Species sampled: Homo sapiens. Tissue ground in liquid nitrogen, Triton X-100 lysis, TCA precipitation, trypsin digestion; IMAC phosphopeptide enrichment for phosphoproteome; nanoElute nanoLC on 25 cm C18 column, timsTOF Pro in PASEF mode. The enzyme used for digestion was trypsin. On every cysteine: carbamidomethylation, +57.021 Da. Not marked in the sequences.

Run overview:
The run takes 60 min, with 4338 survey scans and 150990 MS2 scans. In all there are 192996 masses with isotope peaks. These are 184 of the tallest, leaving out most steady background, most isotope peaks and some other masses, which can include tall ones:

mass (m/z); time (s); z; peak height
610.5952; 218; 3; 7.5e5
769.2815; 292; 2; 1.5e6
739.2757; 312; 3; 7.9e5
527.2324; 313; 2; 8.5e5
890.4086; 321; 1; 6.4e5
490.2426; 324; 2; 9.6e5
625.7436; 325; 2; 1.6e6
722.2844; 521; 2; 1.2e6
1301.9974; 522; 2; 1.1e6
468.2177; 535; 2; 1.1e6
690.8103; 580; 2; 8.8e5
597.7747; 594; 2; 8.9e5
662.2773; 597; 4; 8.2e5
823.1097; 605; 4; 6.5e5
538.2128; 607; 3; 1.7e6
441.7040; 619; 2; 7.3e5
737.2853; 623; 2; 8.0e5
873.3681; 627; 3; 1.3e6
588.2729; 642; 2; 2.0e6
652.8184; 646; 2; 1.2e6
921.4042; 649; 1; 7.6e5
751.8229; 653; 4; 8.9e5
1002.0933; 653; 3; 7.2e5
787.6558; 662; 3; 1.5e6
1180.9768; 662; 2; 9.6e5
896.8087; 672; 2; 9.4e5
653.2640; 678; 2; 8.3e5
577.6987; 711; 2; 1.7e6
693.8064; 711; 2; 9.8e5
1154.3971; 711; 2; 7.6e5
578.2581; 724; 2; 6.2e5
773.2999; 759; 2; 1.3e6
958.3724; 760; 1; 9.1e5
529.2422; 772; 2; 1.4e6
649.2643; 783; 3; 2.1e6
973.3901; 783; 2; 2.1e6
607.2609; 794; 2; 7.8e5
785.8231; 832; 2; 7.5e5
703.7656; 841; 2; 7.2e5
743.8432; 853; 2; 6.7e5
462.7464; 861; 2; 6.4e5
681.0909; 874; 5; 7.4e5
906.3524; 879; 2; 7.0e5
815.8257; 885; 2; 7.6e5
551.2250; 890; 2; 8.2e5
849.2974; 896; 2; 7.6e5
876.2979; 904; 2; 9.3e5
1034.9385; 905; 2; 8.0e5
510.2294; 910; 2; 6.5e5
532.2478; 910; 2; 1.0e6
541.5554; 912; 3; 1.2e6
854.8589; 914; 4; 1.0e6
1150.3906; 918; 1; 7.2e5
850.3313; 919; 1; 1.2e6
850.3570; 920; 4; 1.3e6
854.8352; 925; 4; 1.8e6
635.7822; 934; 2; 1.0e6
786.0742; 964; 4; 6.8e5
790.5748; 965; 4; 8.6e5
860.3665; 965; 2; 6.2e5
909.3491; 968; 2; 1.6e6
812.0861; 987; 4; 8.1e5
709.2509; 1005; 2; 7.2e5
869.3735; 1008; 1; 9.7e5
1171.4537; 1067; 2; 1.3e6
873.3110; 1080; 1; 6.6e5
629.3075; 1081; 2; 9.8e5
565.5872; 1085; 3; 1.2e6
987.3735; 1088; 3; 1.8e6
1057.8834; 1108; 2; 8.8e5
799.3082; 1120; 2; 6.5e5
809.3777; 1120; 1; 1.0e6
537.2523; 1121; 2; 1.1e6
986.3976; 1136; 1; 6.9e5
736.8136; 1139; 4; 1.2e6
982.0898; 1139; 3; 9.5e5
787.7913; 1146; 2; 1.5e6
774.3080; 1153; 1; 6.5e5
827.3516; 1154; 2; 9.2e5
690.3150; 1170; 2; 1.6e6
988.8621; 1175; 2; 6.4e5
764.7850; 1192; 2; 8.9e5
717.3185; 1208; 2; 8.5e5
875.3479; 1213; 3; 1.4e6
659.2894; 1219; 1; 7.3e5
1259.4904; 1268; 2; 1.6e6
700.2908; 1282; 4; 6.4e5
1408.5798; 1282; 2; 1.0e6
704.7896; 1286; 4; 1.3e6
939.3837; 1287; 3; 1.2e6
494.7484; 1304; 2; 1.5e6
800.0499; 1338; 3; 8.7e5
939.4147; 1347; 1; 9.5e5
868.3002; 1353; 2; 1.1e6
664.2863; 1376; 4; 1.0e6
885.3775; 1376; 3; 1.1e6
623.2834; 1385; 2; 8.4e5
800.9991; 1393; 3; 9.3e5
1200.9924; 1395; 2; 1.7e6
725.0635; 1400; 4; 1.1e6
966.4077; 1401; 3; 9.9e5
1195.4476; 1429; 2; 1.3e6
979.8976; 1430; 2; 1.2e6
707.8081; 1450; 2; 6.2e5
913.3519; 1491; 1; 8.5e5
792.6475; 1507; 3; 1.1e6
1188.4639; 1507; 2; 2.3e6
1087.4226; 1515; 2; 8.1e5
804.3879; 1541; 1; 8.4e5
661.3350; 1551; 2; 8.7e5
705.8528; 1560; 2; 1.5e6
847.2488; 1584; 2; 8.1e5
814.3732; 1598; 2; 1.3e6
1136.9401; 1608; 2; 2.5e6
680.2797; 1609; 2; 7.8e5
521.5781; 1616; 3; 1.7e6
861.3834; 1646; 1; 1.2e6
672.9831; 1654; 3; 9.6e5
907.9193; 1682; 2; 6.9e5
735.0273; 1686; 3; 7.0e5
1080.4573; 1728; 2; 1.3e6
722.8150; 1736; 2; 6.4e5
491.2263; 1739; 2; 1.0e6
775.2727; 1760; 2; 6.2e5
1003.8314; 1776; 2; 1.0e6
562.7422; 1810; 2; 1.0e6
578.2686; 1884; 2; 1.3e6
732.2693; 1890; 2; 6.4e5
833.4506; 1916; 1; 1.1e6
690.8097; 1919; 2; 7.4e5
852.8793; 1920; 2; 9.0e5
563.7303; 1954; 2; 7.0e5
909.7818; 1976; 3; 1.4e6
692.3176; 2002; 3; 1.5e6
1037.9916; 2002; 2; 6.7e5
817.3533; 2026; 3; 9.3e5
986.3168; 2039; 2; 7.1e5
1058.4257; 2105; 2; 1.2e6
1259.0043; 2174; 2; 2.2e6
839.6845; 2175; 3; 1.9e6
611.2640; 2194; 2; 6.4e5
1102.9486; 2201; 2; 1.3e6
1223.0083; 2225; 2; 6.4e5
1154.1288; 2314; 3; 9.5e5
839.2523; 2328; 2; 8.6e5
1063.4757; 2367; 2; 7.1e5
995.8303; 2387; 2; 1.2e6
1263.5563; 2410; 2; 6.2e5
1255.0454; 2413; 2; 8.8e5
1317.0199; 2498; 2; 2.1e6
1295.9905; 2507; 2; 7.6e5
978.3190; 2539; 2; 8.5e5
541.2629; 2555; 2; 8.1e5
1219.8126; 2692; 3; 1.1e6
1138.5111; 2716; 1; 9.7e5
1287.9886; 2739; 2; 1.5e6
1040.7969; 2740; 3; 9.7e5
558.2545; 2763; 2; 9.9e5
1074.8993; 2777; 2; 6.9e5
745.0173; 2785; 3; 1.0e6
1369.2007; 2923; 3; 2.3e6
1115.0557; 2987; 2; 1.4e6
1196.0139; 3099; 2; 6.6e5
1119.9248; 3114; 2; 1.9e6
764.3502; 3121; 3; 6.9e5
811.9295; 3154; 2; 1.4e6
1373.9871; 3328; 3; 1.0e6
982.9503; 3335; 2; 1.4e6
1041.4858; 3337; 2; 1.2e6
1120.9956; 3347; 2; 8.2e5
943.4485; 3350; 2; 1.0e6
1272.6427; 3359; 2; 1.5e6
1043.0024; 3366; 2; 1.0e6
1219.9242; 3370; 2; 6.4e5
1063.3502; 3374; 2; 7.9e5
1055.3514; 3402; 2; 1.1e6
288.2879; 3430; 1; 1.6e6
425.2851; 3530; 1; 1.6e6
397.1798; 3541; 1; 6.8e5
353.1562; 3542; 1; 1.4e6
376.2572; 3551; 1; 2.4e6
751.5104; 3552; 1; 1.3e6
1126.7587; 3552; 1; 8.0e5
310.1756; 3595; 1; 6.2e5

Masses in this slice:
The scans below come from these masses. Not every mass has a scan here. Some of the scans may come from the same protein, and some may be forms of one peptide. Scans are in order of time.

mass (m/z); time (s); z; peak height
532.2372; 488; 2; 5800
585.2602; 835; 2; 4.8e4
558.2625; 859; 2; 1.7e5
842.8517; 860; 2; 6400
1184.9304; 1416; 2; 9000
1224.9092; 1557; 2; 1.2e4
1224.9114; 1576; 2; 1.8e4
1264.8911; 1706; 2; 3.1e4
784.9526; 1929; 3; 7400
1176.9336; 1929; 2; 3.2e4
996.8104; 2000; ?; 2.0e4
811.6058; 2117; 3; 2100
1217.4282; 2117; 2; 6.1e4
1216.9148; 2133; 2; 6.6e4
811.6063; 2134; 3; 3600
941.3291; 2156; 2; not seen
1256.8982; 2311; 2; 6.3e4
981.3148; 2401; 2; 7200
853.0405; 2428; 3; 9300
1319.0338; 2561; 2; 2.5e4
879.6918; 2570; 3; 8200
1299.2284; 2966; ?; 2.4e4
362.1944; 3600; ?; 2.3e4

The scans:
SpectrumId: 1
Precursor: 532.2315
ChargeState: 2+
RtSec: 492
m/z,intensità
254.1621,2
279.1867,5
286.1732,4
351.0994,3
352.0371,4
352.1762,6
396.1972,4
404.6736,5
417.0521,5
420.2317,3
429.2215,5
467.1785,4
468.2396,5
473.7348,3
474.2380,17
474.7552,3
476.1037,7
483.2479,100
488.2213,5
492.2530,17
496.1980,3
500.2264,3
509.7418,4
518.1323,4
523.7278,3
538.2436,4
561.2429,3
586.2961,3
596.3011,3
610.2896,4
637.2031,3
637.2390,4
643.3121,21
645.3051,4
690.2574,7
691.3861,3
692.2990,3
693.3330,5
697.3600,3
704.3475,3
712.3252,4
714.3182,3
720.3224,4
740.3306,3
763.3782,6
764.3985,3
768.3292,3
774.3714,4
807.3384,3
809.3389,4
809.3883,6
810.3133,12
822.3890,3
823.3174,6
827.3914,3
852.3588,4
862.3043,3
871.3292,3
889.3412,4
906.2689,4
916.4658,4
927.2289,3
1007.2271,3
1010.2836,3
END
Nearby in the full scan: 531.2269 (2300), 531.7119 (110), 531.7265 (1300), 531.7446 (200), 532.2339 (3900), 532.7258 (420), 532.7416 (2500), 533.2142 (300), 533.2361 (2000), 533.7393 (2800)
Annotated peaks: y6 at 586.2961 | y7 +G at 643.3121 | y8 +S[+79.9663] at 810.3133 | b2 +RP at 254.1621 | b6 at 690.2574 | b9 +GAA at 889.3412 | y8-H3PO4 at 712.3252 | y9-H3PO4 at 809.3883 | b9-H2O at 871.3292 | b9-H3PO4^2+ at 396.1972 | prec-H3PO4^2+ at 483.2479 | prec-NH3^2+ at 523.7278
Assignment: RPS[+79.9663]GPDGAAR (99%)

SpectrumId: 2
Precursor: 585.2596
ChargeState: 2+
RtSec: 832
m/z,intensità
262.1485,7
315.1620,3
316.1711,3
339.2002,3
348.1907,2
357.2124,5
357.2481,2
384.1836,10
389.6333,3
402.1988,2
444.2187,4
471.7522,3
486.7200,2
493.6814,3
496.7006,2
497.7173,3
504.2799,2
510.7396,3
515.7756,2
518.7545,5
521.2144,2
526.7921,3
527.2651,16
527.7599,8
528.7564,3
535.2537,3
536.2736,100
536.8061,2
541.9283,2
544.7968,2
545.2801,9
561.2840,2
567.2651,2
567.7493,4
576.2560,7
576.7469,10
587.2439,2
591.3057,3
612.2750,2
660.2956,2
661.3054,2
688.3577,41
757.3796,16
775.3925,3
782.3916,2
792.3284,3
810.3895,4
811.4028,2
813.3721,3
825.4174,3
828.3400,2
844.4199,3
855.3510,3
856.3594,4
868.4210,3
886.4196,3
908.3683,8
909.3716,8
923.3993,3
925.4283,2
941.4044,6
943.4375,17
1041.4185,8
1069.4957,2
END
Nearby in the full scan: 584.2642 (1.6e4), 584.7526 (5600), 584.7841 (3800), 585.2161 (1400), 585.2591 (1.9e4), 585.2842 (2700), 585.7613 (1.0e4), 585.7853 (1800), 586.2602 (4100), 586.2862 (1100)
Annotated peaks: y2 +SR at 262.1485 | y4 +LE at 504.2799 | y5 +S at 591.3057 | y6 +P at 688.3577 | y7 +S[+79.9663] at 855.3510 | y9 +GE at 1041.4185 | y9^2+ at 521.2144 | b3 +KGE at 315.1620 | b8 at 908.3683 | y7-H3PO4 at 757.3796 | y8-H3PO4 at 886.4196 | y9-H3PO4 at 943.4375 | b4-H3PO4 at 384.1836 | b8-H3PO4 at 810.3895 | prec-H3PO4^2+ at 536.2736 | prec-H2O^2+ at 576.2560 | prec-NH3^2+ at 576.7469 | b8 13C at 909.3716
Assignment: KGES[+79.9663]PSLESR (99%)

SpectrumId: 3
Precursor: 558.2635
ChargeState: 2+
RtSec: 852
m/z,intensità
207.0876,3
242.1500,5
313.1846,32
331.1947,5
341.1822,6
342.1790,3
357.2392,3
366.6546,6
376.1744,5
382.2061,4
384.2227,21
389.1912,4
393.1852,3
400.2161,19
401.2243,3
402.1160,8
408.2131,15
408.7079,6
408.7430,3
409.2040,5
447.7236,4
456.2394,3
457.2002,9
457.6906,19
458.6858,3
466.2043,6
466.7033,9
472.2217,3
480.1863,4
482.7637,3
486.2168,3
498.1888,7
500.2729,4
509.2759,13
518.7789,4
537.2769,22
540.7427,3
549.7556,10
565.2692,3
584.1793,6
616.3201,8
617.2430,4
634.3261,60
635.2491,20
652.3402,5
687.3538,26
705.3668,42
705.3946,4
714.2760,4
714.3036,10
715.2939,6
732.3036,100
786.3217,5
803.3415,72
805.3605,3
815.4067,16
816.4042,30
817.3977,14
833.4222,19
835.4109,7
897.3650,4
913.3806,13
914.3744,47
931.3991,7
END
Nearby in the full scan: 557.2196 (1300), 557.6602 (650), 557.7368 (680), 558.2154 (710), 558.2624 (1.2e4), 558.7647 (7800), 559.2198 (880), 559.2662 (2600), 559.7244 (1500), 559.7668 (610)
Annotated peaks: y3 +PSK at 331.1947 | y4 +S[+79.9663] at 498.1888 | y5 +H at 635.2491 | y6 +P at 732.3036 | y6^2+ at 366.6546 | y7 +A at 803.3415 | y8 +Q at 931.3991 | y8^2+ at 466.2043 | b3 +ALQ at 313.1846 | b4 +A at 384.2227 | y4-H3PO4 at 400.2161 | y4-H2O at 480.1863 | y5-H3PO4 at 537.2769 | y5-H2O at 617.2430 | y6-H3PO4 at 634.3261 | y7-H3PO4 at 705.3668 | y7-NH3 at 786.3217 | y8-H3PO4 at 833.4222 | y8-H2O at 913.3806 | y8-NH3 at 914.3744 | y8-H2O^2+ at 457.2002 | y8-NH3^2+ at 457.6906 | b7-H3PO4 at 687.3538 | prec-H3PO4^2+ at 509.2759 | prec-NH3^2+ at 549.7556 | int LQ at 242.1500 | int PHS[+79.9663] at 402.1160
Assignment: ALQAPHS[+79.9663]PSK (98%)

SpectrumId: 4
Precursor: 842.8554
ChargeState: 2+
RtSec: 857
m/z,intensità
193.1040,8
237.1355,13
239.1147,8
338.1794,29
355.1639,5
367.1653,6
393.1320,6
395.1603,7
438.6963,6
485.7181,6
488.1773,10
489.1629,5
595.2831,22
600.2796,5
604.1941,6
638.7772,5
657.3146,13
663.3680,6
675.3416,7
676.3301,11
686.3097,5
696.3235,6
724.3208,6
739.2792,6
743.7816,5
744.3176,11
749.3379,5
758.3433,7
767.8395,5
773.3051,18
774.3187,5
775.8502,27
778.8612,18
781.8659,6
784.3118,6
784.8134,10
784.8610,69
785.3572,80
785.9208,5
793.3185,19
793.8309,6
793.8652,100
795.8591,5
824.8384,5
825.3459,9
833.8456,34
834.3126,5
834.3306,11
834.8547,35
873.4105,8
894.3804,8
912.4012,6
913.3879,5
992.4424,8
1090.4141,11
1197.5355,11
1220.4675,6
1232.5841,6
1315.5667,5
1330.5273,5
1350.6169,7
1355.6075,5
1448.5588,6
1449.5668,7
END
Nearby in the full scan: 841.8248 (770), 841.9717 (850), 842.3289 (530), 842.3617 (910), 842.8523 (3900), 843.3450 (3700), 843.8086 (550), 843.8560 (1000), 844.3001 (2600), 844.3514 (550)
Annotated peaks: y4 at 488.1773 | y7 +GLD at 773.3051 | y10 +TSE at 1090.4141 | y13 +TQE at 1448.5588 | y14^2+ +H at 793.3185 | b2 +VH at 237.1355 | b3 +T at 338.1794 | b5 +QE at 595.2831 | b6 +T at 696.3235 | b8 +SE at 912.4012 | b11 +GLD at 1197.5355 | b13^2+ +SS at 686.3097 | y7-H3PO4 at 675.3416 | y10-H3PO4 at 992.4424 | y12-NH3 at 1330.5273 | y13-H3PO4 at 1350.6169 | y14-H2O^2+ at 784.3118 | y14-NH3^2+ at 784.8134 | b8-H2O at 894.3804 | prec-H3PO4^2+ at 793.8652 | prec-H2O^2+ at 833.8456 | prec-NH3^2+ at 834.3306 | int HT at 239.1147 | y13 13C at 1449.5668
Assignment: VHTQETSEGLDSSS[+79.9663]K (70%); else VHTQETSEGLDSS[+79.9663]SK (15%); else VHTQETSEGLDS[+79.9663]SSK (15%)

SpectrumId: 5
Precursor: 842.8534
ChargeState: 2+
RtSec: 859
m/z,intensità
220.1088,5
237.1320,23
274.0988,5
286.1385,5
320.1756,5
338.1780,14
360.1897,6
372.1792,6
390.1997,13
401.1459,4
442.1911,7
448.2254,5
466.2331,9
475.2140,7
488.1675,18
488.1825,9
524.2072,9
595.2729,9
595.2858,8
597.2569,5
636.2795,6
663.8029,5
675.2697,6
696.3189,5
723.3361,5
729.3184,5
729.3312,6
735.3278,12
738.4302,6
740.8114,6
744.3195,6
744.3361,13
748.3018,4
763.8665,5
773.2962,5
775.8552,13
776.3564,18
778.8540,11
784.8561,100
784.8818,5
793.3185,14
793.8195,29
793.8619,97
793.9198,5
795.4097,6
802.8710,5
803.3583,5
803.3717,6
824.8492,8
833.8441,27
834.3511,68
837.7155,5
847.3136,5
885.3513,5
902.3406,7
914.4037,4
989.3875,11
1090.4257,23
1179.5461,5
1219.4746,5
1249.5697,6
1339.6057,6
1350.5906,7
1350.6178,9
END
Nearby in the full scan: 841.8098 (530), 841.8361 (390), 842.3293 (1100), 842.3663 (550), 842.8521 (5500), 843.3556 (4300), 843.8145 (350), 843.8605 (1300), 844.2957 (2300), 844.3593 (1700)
Annotated peaks: y3 +SS[+79.9663]K at 401.1459 | y4 +S at 488.1825 | y7 +GLD at 773.2962 | y8 +E at 902.3406 | y9 +S at 989.3875 | y10 +T at 1090.4257 | y11 +E at 1219.4746 | y14^2+ +HTQ at 793.3185 | b2 +VH at 237.1320 | b3 +T at 338.1780 | b4 +Q at 466.2331 | b5 +E at 595.2858 | b6 +T at 696.3189 | y4-H3PO4 at 390.1997 | y12-H3PO4 at 1249.5697 | y13-H3PO4 at 1350.5906 | y14-H3PO4^2+ at 744.3361 | b3-H2O at 320.1756 | b4-H2O at 448.2254 | b11-H2O at 1179.5461 | prec-H3PO4^2+ at 793.8619 | prec-H2O^2+ at 833.8441 | prec-NH3^2+ at 834.3511 | int GLD at 286.1385
Assignment: VHTQETSEGLDSSS[+79.9663]K (75%); else VHTQETSEGLDSS[+79.9663]SK (15%); else VHTQETSEGLDS[+79.9663]SSK (10%)

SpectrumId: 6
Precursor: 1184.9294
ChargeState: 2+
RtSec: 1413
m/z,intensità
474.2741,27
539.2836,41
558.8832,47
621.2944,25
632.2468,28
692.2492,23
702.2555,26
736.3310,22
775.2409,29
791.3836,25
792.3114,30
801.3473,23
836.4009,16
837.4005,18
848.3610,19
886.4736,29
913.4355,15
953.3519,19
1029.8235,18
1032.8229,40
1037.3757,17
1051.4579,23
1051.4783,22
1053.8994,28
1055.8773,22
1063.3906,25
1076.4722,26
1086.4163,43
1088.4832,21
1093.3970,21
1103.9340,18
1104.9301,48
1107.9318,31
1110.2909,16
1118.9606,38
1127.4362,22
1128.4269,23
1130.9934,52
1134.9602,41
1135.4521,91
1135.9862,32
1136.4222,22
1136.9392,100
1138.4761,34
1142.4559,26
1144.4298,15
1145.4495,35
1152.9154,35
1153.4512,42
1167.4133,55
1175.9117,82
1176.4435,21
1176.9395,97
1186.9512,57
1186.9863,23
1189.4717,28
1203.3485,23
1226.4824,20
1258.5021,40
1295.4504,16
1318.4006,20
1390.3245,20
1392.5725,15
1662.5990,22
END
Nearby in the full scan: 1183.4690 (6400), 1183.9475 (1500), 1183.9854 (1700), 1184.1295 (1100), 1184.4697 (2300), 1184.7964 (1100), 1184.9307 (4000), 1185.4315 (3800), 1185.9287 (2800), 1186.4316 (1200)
Annotated peaks: y4 at 474.2741 | y5 +M[+15.9949] at 621.2944 | y6 +D at 736.3310 | y9 +TDV at 1051.4783 | y18^2+ at 1055.8773 | b5 at 632.2468 | b10 at 1203.3485 | b11 +D at 1318.4006 | b6-NH3 at 702.2555 | b18-NH3^2+ at 1032.8229 | prec-H2O^2+ at 1175.9117
Assignment: EEGRCSSS[+79.9663]DDDTDVDM[+15.9949]EGLR (40%); else EEGRCSS[+79.9663]SDDDTDVDM[+15.9949]EGLR (30%); else EEGRCS[+79.9663]SSDDDTDVDM[+15.9949]EGLR (20%)

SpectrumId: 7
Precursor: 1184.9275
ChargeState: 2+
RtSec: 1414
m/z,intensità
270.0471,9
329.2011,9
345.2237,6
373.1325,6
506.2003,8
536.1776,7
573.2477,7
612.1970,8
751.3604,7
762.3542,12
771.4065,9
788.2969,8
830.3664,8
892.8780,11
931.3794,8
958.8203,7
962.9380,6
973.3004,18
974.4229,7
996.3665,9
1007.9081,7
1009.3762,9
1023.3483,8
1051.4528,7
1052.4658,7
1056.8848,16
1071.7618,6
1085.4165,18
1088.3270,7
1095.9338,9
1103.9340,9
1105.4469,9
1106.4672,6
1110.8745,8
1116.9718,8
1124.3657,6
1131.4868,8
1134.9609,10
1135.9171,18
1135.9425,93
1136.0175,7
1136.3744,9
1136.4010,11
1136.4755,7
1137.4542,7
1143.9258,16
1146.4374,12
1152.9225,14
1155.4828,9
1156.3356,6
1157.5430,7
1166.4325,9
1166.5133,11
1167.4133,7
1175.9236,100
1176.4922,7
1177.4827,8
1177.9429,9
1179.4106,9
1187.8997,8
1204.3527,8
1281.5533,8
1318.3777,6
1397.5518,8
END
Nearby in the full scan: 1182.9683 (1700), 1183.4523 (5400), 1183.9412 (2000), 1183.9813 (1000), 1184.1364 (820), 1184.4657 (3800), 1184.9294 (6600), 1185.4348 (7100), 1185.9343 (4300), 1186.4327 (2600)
Annotated peaks: y3 +GLR at 345.2237 | y9 at 1051.4528 | y10 +D at 1166.5133 | b8 at 973.3004 | b9 +D at 1088.3270 | b11 +DD at 1318.3777 | b7-H3PO4 at 788.2969 | prec-H3PO4^2+ at 1135.9425 | prec-CH4SO^2+ at 1152.9225 | prec-H2O^2+ at 1175.9236
Assignment: EEGRCSS[+79.9663]SDDDTDVDM[+15.9949]EGLR (30%); else EEGRCS[+79.9663]SSDDDTDVDM[+15.9949]EGLR (30%); else EEGRCSSS[+79.9663]DDDTDVDM[+15.9949]EGLR (25%)

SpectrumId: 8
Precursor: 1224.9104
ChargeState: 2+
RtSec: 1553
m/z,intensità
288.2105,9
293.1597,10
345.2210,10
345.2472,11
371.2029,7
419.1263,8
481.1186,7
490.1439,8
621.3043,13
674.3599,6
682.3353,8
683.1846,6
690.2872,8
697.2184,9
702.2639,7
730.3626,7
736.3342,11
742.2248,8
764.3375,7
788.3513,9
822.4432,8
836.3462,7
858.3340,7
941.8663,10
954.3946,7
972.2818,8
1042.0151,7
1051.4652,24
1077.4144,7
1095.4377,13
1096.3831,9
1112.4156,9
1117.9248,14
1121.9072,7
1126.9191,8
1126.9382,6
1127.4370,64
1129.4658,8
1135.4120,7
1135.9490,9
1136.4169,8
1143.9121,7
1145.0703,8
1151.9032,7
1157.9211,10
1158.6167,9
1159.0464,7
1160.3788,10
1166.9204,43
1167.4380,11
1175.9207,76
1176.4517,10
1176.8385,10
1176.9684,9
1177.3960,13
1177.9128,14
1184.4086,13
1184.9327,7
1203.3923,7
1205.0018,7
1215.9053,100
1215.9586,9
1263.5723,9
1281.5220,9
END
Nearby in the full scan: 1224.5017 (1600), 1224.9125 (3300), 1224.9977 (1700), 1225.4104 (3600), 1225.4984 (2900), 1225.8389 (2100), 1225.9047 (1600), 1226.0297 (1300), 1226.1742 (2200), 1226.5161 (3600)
Annotated peaks: y3 +GLR at 345.2210 | y5 +M[+15.9949]E at 621.3043 | y6 +D at 736.3342 | y9 +TDV at 1051.4652 | y11 +DD at 1281.5220 | y19^2+ at 1160.3788 | prec-H3PO4^2+ at 1175.9207 | prec-H2O^2+ at 1215.9053
Assignment: EEGRCS[+79.9663]SS[+79.9663]DDDTDVDM[+15.9949]EGLR (35%); else EEGRCSS[+79.9663]S[+79.9663]DDDTDVDM[+15.9949]EGLR (30%); else EEGRCS[+79.9663]S[+79.9663]SDDDTDVDM[+15.9949]EGLR (25%)

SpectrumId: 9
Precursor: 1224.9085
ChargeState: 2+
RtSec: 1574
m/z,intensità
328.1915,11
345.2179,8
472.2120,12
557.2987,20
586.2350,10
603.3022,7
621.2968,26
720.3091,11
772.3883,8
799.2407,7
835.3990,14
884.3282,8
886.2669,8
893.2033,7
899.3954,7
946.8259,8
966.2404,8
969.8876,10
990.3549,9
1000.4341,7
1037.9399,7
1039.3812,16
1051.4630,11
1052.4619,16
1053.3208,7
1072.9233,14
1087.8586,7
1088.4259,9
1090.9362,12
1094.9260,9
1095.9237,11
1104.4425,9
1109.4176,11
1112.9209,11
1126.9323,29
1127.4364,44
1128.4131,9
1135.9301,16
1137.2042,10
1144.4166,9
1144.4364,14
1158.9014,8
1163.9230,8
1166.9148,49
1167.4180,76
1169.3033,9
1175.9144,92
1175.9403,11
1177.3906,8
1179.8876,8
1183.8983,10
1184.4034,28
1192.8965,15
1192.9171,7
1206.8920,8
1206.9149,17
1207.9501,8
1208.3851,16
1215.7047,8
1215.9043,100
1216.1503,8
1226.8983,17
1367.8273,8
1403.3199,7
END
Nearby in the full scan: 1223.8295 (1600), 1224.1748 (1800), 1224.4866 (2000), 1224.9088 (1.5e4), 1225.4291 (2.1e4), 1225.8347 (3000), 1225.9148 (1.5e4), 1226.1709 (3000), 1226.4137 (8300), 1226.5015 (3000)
Annotated peaks: y3 +GLR at 345.2179 | y5 +M[+15.9949]E at 621.2968 | y7 +VD at 835.3990 | y9 +TD at 1051.4630 | b4 at 472.2120 | b6 +CS[+79.9663] at 799.2407 | b7 +S at 886.2669 | y3-NH3 at 328.1915 | y5-CH4SO at 557.2987 | prec-H3PO4^2+ at 1175.9144 | prec-CH4SO^2+ at 1192.8965 | prec-H2O^2+ at 1215.9043
Assignment: EEGRCS[+79.9663]SS[+79.9663]DDDTDVDM[+15.9949]EGLR (35%); else EEGRCS[+79.9663]S[+79.9663]SDDDTDVDM[+15.9949]EGLR (20%); else EEGRCSS[+79.9663]S[+79.9663]DDDTDVDM[+15.9949]EGLR (15%); else EEGRCS[+79.9663]SSDDDT[+79.9663]DVDM[+15.9949]EGLR (10%); else something unlisted (20%)

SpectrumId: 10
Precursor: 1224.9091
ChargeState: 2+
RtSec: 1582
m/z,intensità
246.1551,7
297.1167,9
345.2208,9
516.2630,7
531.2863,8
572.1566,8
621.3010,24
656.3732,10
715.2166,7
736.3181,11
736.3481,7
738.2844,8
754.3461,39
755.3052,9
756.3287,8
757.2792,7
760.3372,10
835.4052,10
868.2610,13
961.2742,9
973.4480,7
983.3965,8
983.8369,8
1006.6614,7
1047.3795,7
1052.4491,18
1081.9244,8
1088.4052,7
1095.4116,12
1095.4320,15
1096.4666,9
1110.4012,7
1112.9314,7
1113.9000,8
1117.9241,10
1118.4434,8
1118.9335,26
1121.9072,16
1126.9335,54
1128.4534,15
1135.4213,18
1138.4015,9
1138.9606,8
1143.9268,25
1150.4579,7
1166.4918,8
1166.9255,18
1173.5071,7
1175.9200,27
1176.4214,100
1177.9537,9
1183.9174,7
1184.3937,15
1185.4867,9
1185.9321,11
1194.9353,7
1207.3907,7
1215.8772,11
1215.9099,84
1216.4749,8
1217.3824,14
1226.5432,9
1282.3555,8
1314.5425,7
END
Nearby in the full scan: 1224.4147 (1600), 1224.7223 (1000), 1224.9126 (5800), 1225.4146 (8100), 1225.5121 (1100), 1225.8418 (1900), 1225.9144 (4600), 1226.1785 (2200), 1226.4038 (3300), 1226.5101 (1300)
Annotated peaks: y3 +GLR at 345.2208 | y5 +M[+15.9949]E at 621.3010 | y6 +D at 736.3181 | y7 +V at 835.4052 | y10 +DTD at 1166.4918 | b7-H3PO4 at 868.2610 | prec-H3PO4^2+ at 1175.9200 | prec-H2O^2+ at 1215.9099
Assignment: EEGRCS[+79.9663]S[+79.9663]SDDDTDVDM[+15.9949]EGLR (60%); else EEGRCSS[+79.9663]S[+79.9663]DDDTDVDM[+15.9949]EGLR (15%); else EEGRCS[+79.9663]SS[+79.9663]DDDTDVDM[+15.9949]EGLR (15%)

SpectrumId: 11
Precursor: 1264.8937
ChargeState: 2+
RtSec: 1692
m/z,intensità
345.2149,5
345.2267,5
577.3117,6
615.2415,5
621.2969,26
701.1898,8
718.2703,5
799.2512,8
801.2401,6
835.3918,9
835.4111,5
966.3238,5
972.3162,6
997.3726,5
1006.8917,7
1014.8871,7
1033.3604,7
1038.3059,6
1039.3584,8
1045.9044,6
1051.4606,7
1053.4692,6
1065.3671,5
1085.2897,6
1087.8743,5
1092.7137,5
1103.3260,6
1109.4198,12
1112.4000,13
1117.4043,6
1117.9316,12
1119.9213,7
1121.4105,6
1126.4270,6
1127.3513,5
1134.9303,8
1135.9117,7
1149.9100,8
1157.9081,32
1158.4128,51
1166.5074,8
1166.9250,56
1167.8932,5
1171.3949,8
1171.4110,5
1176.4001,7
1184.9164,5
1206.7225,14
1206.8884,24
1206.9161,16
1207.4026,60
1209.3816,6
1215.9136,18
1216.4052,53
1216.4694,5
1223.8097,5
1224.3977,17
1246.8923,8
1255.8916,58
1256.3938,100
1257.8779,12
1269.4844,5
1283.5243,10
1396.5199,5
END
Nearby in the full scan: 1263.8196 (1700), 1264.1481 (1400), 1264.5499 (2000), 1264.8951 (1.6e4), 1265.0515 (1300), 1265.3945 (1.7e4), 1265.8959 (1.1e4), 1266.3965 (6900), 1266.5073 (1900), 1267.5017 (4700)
Annotated peaks: y3 +GLR at 345.2267 | y5 +M[+15.9949]E at 621.2969 | y7 +VD at 835.3918 | y9 +TD at 1051.4606 | y10 +D at 1166.5074 | b6 at 799.2512 | y18-NH3^2+ at 1127.3513 | prec-H3PO4^2+ at 1215.9136 | prec-H2O^2+ at 1255.8916 | prec-NH3^2+ at 1256.3938
Assignment: EEGRCS[+79.9663]S[+79.9663]S[+79.9663]DDDTDVDM[+15.9949]EGLR (40%); else something unlisted (60%)

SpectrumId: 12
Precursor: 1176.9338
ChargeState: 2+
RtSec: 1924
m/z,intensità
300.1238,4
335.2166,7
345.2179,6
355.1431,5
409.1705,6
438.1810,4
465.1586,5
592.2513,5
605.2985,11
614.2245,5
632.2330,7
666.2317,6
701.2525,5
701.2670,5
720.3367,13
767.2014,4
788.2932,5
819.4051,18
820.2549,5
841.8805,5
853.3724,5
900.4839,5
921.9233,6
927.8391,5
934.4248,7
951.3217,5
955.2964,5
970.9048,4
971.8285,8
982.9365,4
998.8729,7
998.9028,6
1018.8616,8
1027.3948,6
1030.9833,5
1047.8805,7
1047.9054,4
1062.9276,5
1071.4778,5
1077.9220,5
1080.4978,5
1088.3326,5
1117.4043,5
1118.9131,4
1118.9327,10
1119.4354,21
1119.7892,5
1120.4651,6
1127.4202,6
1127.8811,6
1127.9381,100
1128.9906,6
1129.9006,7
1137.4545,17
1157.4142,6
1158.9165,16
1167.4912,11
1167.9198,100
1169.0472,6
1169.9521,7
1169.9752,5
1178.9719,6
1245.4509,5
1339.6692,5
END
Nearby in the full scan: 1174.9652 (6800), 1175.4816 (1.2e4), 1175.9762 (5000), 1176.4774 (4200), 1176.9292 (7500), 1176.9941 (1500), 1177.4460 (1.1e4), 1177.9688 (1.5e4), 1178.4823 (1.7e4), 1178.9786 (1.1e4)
Annotated peaks: y3 +GLR at 345.2179 | y5 +ME at 605.2985 | y6 +D at 720.3367 | y7 +V at 819.4051 | y8 +D at 934.4248 | y18^2+ at 1047.8805 | b5 at 632.2330 | b9 at 1088.3326 | y18-H3PO4^2+ at 998.9028 | b5-H2O at 614.2245 | b6-H3PO4 at 701.2670 | b7-H3PO4 at 788.2932 | b8-H2O at 955.2964 | prec-H3PO4^2+ at 1127.9381 | prec-H2O^2+ at 1167.9198
Assignment: EEGRCS[+79.9663]SSDDDTDVDMEGLR (40%); else EEGRCSS[+79.9663]SDDDTDVDMEGLR (30%); else EEGRCSSS[+79.9663]DDDTDVDMEGLR (15%)

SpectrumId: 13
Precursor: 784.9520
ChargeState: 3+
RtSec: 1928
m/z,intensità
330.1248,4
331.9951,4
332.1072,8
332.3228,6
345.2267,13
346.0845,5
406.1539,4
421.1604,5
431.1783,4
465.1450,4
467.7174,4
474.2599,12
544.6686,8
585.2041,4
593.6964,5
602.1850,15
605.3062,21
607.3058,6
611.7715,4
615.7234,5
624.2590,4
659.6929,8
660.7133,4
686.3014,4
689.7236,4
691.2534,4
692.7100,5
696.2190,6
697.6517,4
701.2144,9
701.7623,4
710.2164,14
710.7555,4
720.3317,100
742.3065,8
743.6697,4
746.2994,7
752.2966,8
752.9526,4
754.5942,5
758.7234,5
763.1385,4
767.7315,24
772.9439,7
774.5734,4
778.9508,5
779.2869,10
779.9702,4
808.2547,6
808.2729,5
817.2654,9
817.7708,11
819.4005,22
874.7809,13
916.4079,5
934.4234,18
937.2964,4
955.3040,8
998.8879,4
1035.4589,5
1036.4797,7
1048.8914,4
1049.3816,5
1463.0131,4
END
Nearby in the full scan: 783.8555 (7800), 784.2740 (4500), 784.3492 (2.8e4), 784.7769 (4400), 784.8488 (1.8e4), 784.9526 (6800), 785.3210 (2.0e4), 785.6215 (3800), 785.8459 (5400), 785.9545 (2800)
Annotated peaks: y3 +GLR at 345.2267 | y4 +E at 474.2599 | y5 +M at 605.3062 | y6 +D at 720.3317 | y7 +V at 819.4005 | y8 +D at 934.4234 | y8^2+ at 467.7174 | y9 +T at 1035.4589 | b9^2+ at 544.6686 | b10^2+ +D at 602.1850 | b11^2+ +D at 659.6929 | b12^2+ +T at 710.2164 | b13^2+ +D at 767.7315 | b14^2+ +V at 817.2654 | b15^2+ +D at 874.7809 | y8-H2O at 916.4079 | y11-H2O^2+ at 624.2590 | y18-H3PO4^2+ at 998.8879 | b8-H2O at 955.3040 | b12-H2O^2+ at 701.2144 | b13-H2O^2+ at 758.7234 | b14-H2O^2+ at 808.2729 | prec-H3PO4^3+ at 752.2966 | prec-H2O^3+ at 778.9508 | prec-NH3^3+ at 779.2869 | int DDT at 332.1072 | int DDD at 346.0845 | int DTDV at 431.1783 | b14^2+ 13C at 817.7708
Assignment: EEGRCS[+79.9663]SSDDDTDVDMEGLR (45%); else EEGRCSS[+79.9663]SDDDTDVDMEGLR (30%); else EEGRCSSS[+79.9663]DDDTDVDMEGLR (25%)

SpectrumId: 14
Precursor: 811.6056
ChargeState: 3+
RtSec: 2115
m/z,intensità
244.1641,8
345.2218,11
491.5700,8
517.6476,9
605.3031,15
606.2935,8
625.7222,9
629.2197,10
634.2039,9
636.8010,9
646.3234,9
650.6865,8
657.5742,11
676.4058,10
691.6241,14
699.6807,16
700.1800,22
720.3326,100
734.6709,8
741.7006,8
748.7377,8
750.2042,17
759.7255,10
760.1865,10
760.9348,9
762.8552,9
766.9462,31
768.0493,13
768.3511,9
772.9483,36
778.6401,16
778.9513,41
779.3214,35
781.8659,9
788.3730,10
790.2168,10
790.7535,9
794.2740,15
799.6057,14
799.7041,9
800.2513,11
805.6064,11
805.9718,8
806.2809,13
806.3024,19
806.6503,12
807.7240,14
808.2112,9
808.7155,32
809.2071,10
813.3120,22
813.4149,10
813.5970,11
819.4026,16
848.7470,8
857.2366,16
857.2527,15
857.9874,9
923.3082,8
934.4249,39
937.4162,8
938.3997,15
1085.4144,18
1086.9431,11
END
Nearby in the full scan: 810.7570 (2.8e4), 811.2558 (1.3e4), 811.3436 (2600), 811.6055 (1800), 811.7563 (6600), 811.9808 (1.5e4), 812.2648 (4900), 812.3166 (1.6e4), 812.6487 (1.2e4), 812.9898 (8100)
Annotated peaks: y3 +GLR at 345.2218 | y5 +ME at 605.3031 | y6 +D at 720.3326 | y7 +V at 819.4026 | y8 +D at 934.4249 | b11^2+ at 699.6807 | b12^2+ +T at 750.2042 | b13^2+ +D at 807.7240 | b14^2+ +V at 857.2527 | b11-H3PO4^2+ at 650.6865 | b14-NH3^2+ at 848.7470 | prec-H3PO4^3+ at 778.9513 | prec-H2O^3+ at 805.6064 | b11^2+ 13C at 700.1800
Assignment: EEGRCS[+79.9663]SS[+79.9663]DDDTDVDMEGLR (30%); else EEGRCS[+79.9663]S[+79.9663]SDDDTDVDMEGLR (30%); else EEGRCSS[+79.9663]S[+79.9663]DDDTDVDMEGLR (25%); else something unlisted (15%)

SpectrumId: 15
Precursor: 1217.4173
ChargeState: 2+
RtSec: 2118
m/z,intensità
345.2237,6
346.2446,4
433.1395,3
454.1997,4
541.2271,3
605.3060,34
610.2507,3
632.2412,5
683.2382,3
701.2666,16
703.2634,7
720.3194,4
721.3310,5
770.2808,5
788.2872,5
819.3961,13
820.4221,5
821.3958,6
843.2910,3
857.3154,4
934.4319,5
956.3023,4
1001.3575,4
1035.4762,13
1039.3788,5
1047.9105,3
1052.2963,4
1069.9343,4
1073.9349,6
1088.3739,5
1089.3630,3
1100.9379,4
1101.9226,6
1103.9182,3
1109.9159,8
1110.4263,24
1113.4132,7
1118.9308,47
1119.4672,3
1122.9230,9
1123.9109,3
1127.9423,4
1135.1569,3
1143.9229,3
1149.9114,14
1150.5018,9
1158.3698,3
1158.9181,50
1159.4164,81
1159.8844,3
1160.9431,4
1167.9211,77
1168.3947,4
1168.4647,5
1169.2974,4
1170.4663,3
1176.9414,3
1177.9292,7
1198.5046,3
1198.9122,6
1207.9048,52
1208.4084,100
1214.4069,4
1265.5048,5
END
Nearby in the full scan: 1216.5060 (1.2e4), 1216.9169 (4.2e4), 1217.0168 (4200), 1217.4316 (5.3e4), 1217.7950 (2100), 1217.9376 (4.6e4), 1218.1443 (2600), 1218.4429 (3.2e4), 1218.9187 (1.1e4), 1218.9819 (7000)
Annotated peaks: y3 +GLR at 345.2237 | y5 +ME at 605.3060 | y7 +VD at 819.3961 | y8 +D at 934.4319 | y9 +T at 1035.4762 | y10 +D at 1150.5018 | b5 at 632.2412 | b4-H2O at 454.1997 | b6-H3PO4 at 701.2666 | prec-H3PO4^2+ at 1167.9211 | prec-H2O^2+ at 1207.9048 | prec-NH3^2+ at 1208.4084 | int DMEG at 433.1395
Assignment: EEGRCS[+79.9663]SS[+79.9663]DDDTDVDMEGLR selected as M+1 (50%); else EEGRCSS[+79.9663]S[+79.9663]DDDTDVDMEGLR selected as M+1 (25%); else EEGRCS[+79.9663]S[+79.9663]SDDDTDVDMEGLR selected as M+1 (10%)

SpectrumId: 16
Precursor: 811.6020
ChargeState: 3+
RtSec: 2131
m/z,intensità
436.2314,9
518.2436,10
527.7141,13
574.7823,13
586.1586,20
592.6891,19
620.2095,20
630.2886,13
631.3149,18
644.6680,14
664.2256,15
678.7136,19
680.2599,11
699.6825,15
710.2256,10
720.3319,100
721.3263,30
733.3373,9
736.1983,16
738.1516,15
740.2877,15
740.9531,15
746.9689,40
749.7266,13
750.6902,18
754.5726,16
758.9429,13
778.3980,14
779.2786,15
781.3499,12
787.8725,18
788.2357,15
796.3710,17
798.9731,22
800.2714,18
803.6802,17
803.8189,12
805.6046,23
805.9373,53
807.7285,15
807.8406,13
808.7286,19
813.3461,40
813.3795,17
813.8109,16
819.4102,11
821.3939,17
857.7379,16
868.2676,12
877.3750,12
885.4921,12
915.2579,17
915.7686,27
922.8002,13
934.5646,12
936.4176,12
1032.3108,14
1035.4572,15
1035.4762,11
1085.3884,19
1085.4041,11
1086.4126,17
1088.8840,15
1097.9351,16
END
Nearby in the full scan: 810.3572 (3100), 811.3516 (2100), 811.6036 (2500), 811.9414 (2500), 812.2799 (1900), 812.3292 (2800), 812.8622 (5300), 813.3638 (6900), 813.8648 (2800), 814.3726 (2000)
Annotated peaks: y6 at 720.3319 | y7 +V at 819.4102 | y9 +TD at 1035.4762 | y9^2+ at 518.2436 | b11^2+ at 699.6825 | b13^2+ +TD at 807.7285 | b7-H3PO4 at 868.2676 | prec-H2O^3+ at 805.6046 | prec-NH3^3+ at 805.9373
Assignment: EEGRCS[+79.9663]S[+79.9663]SDDDTDVDMEGLR (30%); else EEGRCS[+79.9663]SS[+79.9663]DDDTDVDMEGLR (15%); else EEGRCSS[+79.9663]S[+79.9663]DDDTDVDMEGLR (15%); else something unlisted (40%)

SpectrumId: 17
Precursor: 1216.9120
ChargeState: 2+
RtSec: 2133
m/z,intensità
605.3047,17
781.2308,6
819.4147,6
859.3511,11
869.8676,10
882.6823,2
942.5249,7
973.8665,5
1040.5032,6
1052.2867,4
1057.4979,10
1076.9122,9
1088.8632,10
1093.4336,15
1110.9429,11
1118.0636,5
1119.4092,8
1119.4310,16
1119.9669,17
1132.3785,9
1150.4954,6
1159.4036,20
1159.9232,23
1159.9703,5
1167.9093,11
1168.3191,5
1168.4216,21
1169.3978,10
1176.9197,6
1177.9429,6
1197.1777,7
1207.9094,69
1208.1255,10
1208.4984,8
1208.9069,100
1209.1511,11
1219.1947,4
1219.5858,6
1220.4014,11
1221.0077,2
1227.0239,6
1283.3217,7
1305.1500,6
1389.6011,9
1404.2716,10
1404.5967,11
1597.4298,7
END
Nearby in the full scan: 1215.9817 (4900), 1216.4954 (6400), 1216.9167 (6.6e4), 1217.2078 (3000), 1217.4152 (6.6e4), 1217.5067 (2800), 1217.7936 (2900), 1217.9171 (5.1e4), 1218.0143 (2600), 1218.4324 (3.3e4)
Annotated peaks: y5 at 605.3047 | y7 +VD at 819.4147 | y10 +DTD at 1150.4954 | b9 at 1168.3191 | b10 +D at 1283.3217 | b6-H2O at 781.2308 | prec-H3PO4^2+ at 1167.9093 | prec-H2O^2+ at 1207.9094
Assignment: EEGRCS[+79.9663]SS[+79.9663]DDDTDVDMEGLR (20%); else EEGRCS[+79.9663]S[+79.9663]SDDDTDVDMEGLR (15%); else EEGRCSS[+79.9663]S[+79.9663]DDDTDVDMEGLR (10%); else EEGRCS[+79.9663]SSDDDT[+79.9663]DVDMEGLR (5%); else something unlisted (50%)

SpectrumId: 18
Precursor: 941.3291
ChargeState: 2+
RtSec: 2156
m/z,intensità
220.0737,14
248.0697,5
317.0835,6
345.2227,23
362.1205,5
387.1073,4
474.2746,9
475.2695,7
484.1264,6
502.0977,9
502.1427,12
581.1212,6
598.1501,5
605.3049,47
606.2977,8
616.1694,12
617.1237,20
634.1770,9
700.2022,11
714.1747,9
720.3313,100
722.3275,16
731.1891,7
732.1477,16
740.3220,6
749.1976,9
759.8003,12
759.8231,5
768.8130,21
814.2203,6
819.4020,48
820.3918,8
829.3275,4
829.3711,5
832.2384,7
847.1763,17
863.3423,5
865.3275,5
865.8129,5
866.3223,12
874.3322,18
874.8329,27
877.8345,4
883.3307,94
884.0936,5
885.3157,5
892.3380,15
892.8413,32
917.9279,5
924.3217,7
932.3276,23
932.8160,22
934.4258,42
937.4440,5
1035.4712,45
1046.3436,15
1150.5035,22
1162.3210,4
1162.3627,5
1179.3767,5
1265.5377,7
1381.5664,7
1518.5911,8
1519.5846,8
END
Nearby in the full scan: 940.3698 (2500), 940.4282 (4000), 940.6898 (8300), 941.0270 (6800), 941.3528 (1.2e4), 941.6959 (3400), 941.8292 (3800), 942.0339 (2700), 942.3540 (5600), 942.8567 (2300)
Annotated peaks: y3 +GLR at 345.2227 | y5 +ME at 605.3049 | y6 +D at 720.3313 | y7 +V at 819.4020 | y8 +D at 934.4258 | y9 +T at 1035.4712 | y10 +D at 1150.5035 | y11 +D at 1265.5377 | b2 +CS at 248.0697 | b4 +S[+79.9663]S at 502.0977 | b5 +D at 617.1237 | b6 +D at 732.1477 | b7 +D at 847.1763 | b10 +TDV at 1162.3210 | y14-H3PO4^2+ at 768.8130 | b6-H3PO4 at 634.1770 | b7-H3PO4 at 749.1976 | b11-H3PO4 at 1179.3767 | a2 at 220.0737 | prec-H3PO4^2+ at 892.3380 | prec-H2O^2+ at 932.3276 | prec-NH3^2+ at 932.8160 | prec-H3PO4^2+ 13C at 892.8413
Assignment: CSS[+79.9663]SDDDTDVDMEGLR (50%); else CSSS[+79.9663]DDDTDVDMEGLR (45%)

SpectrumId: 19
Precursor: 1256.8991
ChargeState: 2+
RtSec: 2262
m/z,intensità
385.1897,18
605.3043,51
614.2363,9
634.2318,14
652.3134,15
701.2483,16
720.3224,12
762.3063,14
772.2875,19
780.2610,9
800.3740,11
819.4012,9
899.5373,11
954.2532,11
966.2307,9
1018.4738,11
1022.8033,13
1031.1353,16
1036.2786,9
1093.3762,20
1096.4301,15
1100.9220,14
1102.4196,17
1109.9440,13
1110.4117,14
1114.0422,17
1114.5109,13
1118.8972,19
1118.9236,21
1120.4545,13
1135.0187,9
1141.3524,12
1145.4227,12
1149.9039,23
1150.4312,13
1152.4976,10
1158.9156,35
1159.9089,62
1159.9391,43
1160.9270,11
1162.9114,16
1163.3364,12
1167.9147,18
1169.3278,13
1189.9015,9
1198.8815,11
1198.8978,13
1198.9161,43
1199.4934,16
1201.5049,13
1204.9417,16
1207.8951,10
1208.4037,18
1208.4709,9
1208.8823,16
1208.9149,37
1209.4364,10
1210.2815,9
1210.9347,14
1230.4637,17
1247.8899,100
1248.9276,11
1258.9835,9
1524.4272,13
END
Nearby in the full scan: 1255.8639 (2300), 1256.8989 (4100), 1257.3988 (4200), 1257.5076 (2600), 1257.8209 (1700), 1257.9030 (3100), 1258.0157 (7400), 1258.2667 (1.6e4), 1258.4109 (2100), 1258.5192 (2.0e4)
Annotated peaks: y5 at 605.3043 | y6 +D at 720.3224 | y7 +V at 819.4012 | y10 +DT[+79.9663]D at 1230.4637 | b7 at 966.2307 | b5-H2O at 614.2363 | prec-H3PO4^2+ at 1207.8951 | prec-H2O^2+ at 1247.8899 | prec-H3PO4^2+ 13C at 1208.4037 | prec-H3PO4^2+ 13C2 at 1208.9149
Assignment: EEGRCS[+79.9663]S[+79.9663]SDDDT[+79.9663]DVDMEGLR (20%); else EEGRCSS[+79.9663]S[+79.9663]DDDT[+79.9663]DVDMEGLR (20%); else EEGRCS[+79.9663]SS[+79.9663]DDDT[+79.9663]DVDMEGLR (20%); else something unlisted (40%)

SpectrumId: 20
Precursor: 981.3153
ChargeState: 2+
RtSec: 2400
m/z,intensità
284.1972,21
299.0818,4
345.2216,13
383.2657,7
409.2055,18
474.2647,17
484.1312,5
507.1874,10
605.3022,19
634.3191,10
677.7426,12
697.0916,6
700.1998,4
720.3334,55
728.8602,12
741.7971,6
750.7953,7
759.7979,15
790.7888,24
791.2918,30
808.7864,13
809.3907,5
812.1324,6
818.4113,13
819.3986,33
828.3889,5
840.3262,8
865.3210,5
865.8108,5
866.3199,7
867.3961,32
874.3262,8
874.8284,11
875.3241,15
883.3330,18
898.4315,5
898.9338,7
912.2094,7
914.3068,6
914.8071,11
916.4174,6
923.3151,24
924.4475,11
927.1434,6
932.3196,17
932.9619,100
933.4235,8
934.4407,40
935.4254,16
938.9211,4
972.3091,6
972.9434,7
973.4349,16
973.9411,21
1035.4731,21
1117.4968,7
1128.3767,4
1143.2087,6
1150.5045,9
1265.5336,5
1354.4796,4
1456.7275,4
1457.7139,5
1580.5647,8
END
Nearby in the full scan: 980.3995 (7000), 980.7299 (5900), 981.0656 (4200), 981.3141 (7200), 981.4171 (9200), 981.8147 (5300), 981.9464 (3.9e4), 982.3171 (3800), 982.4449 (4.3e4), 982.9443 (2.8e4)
Annotated peaks: y3 +GLR at 345.2216 | y4 +E at 474.2647 | y5 +M at 605.3022 | y6 +D at 720.3334 | y7 +V at 819.3986 | y8 +D at 934.4407 | y9 +T at 1035.4731 | y10 +D at 1150.5045 | y11 +D at 1265.5336 | b5 at 697.0916 | b6 +D at 812.1324 | b7 +D at 927.1434 | b9 +TD at 1143.2087 | y8-H2O at 916.4174 | y14-H3PO4^2+ at 808.7864 | prec-H3PO4^2+ at 932.3196 | prec-H2O^2+ at 972.3091
Assignment: CSS[+79.9663]S[+79.9663]DDDTDVDMEGLR (55%); else CS[+79.9663]S[+79.9663]SDDDTDVDMEGLR (25%); else CS[+79.9663]SS[+79.9663]DDDTDVDMEGLR (20%)

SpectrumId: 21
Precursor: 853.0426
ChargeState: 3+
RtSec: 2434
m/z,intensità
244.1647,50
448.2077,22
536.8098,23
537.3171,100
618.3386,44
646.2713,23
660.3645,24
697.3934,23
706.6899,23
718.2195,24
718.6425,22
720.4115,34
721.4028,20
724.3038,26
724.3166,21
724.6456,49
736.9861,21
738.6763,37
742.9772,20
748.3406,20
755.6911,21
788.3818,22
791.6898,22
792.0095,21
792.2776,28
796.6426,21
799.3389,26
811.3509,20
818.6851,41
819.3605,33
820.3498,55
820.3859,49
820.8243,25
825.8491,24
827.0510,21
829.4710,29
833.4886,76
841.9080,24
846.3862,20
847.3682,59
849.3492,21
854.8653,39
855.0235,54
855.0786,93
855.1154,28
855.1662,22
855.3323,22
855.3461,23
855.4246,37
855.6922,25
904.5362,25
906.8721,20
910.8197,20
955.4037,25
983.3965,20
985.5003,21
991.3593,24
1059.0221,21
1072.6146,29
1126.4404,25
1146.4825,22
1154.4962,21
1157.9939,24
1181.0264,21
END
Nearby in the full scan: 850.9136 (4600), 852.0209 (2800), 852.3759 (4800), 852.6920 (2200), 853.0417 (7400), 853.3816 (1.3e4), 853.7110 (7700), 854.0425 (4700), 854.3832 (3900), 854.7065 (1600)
Annotated peaks: y2 +PK at 244.1647 | y6 at 720.4115 | y7 +L at 833.4886 | y8 +A at 904.5362 | y10 +PA at 1072.6146 | y10^2+ at 536.8098 | y11^2+ +Y at 618.3386 | y20^2+ at 1181.0264 | prec-H3PO4^3+ at 820.3859 | prec-NH3^3+ at 847.3682
Assignment: VPSYDSFDS[+79.9663]EDYPAALPNHKPK (25%); else VPSYDS[+79.9663]FDSEDYPAALPNHKPK (25%); else VPS[+79.9663]YDSFDSEDYPAALPNHKPK (20%); else VPSY[+79.9663]DSFDSEDYPAALPNHKPK (15%); else something unlisted (15%)

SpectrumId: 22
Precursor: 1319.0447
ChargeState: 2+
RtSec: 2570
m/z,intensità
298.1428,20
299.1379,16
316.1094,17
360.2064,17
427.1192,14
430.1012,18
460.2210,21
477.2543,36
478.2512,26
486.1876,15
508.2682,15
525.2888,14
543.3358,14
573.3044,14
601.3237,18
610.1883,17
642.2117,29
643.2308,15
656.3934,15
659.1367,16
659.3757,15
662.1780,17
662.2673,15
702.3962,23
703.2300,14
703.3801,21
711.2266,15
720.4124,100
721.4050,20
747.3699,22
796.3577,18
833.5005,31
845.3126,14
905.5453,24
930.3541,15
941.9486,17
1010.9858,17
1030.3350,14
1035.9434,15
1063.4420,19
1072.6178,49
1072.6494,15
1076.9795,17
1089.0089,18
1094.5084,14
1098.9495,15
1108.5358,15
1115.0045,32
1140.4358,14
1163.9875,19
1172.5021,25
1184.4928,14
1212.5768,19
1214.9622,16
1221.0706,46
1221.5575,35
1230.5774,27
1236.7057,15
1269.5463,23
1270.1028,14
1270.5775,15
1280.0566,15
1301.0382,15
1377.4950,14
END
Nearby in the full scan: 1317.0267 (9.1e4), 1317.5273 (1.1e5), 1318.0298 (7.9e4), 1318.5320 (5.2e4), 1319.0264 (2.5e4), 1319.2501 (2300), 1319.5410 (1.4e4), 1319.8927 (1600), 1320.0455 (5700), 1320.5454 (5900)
Annotated peaks: y6 at 720.4124 | y7 +L at 833.5005 | y10 +PAA at 1072.6178 | b5 at 642.2117 | y6-NH3 at 703.3801 | b6-H2O at 711.2266
Assignment: VPSY[+79.9663]DSFDS[+79.9663]EDYPAALPNHKPK (15%); else VPSY[+79.9663]DS[+79.9663]FDSEDYPAALPNHKPK (10%); else VPS[+79.9663]YDS[+79.9663]FDSEDYPAALPNHKPK (10%); else VPS[+79.9663]YDSFDS[+79.9663]EDYPAALPNHKPK (5%); else something unlisted (60%)

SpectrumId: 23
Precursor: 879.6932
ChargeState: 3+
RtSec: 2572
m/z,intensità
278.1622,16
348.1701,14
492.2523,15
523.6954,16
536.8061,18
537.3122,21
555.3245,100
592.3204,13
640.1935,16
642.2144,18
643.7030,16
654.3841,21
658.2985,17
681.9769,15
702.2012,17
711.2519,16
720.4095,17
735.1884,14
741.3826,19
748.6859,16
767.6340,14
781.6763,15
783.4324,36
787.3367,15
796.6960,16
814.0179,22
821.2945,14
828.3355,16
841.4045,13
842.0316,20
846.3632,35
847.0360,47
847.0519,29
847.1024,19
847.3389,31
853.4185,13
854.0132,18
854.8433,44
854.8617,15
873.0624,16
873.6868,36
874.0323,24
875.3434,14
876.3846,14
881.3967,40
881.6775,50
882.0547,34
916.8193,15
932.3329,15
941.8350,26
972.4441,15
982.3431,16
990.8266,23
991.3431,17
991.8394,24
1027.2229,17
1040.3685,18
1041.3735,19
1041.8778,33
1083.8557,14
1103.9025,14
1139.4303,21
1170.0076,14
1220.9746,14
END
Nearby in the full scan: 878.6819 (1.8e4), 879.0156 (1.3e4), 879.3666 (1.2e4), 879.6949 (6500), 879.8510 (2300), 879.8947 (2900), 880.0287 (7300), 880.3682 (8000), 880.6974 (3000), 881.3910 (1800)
Annotated peaks: y6 at 720.4095 | y10^2+ at 536.8061 | y15^2+ at 881.3967 | y20^2+ at 1220.9746 | b5 at 642.2144 | b8 +SFD at 991.3431 | b6-H2O at 711.2519 | prec-H3PO4^3+ at 847.0519 | prec-H2O^3+ at 873.6868 | prec-NH3^3+ at 874.0323 | y10^2+ 13C at 537.3122
Assignment: VPSY[+79.9663]DSFDSEDY[+79.9663]PAALPNHKPK (45%); else VPSY[+79.9663]DS[+79.9663]FDSEDYPAALPNHKPK (10%); else VPS[+79.9663]YDS[+79.9663]FDSEDYPAALPNHKPK (10%); else VPS[+79.9663]YDSFDSEDY[+79.9663]PAALPNHKPK (5%); else something unlisted (30%)

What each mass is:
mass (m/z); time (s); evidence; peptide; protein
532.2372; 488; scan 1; RPS[+79.9663]GPDGAAR; PHC3
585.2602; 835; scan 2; KGES[+79.9663]PSLESR; PHC3
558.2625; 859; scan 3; ALQAPHS[+79.9663]PSK; PBXIP1
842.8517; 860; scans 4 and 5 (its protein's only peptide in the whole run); VHTQETSEGLDSSS[+79.9663]K (site uncertain); GSTCD (rests on one peptide)
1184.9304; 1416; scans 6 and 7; EEGRCSSS[+79.9663]DDDTDVDM[+15.9949]EGLR (site uncertain); PBXIP1
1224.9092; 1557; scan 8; EEGRCS[+79.9663]SS[+79.9663]DDDTDVDM[+15.9949]EGLR (site uncertain); PBXIP1
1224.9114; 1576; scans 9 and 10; EEGRCS[+79.9663]S[+79.9663]SDDDTDVDM[+15.9949]EGLR (site uncertain); PBXIP1
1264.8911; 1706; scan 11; EEGRCS[+79.9663]S[+79.9663]S[+79.9663]DDDTDVDM[+15.9949]EGLR (only a guess); PBXIP1, if the peptide is right
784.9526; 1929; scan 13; EEGRCS[+79.9663]SSDDDTDVDMEGLR (site uncertain); PBXIP1
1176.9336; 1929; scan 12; EEGRCS[+79.9663]SSDDDTDVDMEGLR (site uncertain); PBXIP1
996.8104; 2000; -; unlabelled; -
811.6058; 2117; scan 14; EEGRCS[+79.9663]SS[+79.9663]DDDTDVDMEGLR (site uncertain); PBXIP1
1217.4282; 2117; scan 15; EEGRCS[+79.9663]SS[+79.9663]DDDTDVDMEGLR selected as M+1 (site uncertain); PBXIP1
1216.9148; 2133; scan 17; EEGRCS[+79.9663]SS[+79.9663]DDDTDVDMEGLR (only a guess); PBXIP1, if the peptide is right
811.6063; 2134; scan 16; EEGRCS[+79.9663]S[+79.9663]SDDDTDVDMEGLR (only a guess); PBXIP1, if the peptide is right
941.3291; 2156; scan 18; CSS[+79.9663]SDDDTDVDMEGLR (site uncertain); PBXIP1
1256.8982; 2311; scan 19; EEGRCS[+79.9663]S[+79.9663]SDDDT[+79.9663]DVDMEGLR (only a guess); PBXIP1, if the peptide is right
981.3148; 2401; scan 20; CSS[+79.9663]S[+79.9663]DDDTDVDMEGLR (site uncertain); PBXIP1
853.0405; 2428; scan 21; VPSYDSFDS[+79.9663]EDYPAALPNHKPK (site uncertain); ETS1
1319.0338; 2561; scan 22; VPSY[+79.9663]DSFDS[+79.9663]EDYPAALPNHKPK (only a guess); ETS1, if the peptide is right
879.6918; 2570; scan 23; VPSY[+79.9663]DSFDSEDY[+79.9663]PAALPNHKPK (only a guess); ETS1, if the peptide is right
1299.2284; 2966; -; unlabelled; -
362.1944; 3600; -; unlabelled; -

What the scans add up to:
- Scans 1 and 2: 2 peptides of Polyhomeotic-like protein 3 (PHC3, Q8NDX5). These scans cover residues 269-278 and 840-849 of its 983 residues.
- Scans 3, 6, 7, 8, 9, 10, 12, 13, 14, 15, 18 and 20: 3 peptides of Pre-B-cell leukemia transcription factor-interacting protein 1 (PBXIP1, Q96AQ6). These scans cover residues 37-46 and 141-160 of its 731 residues. Scans 11, 16, 17 and 19 may belong here too.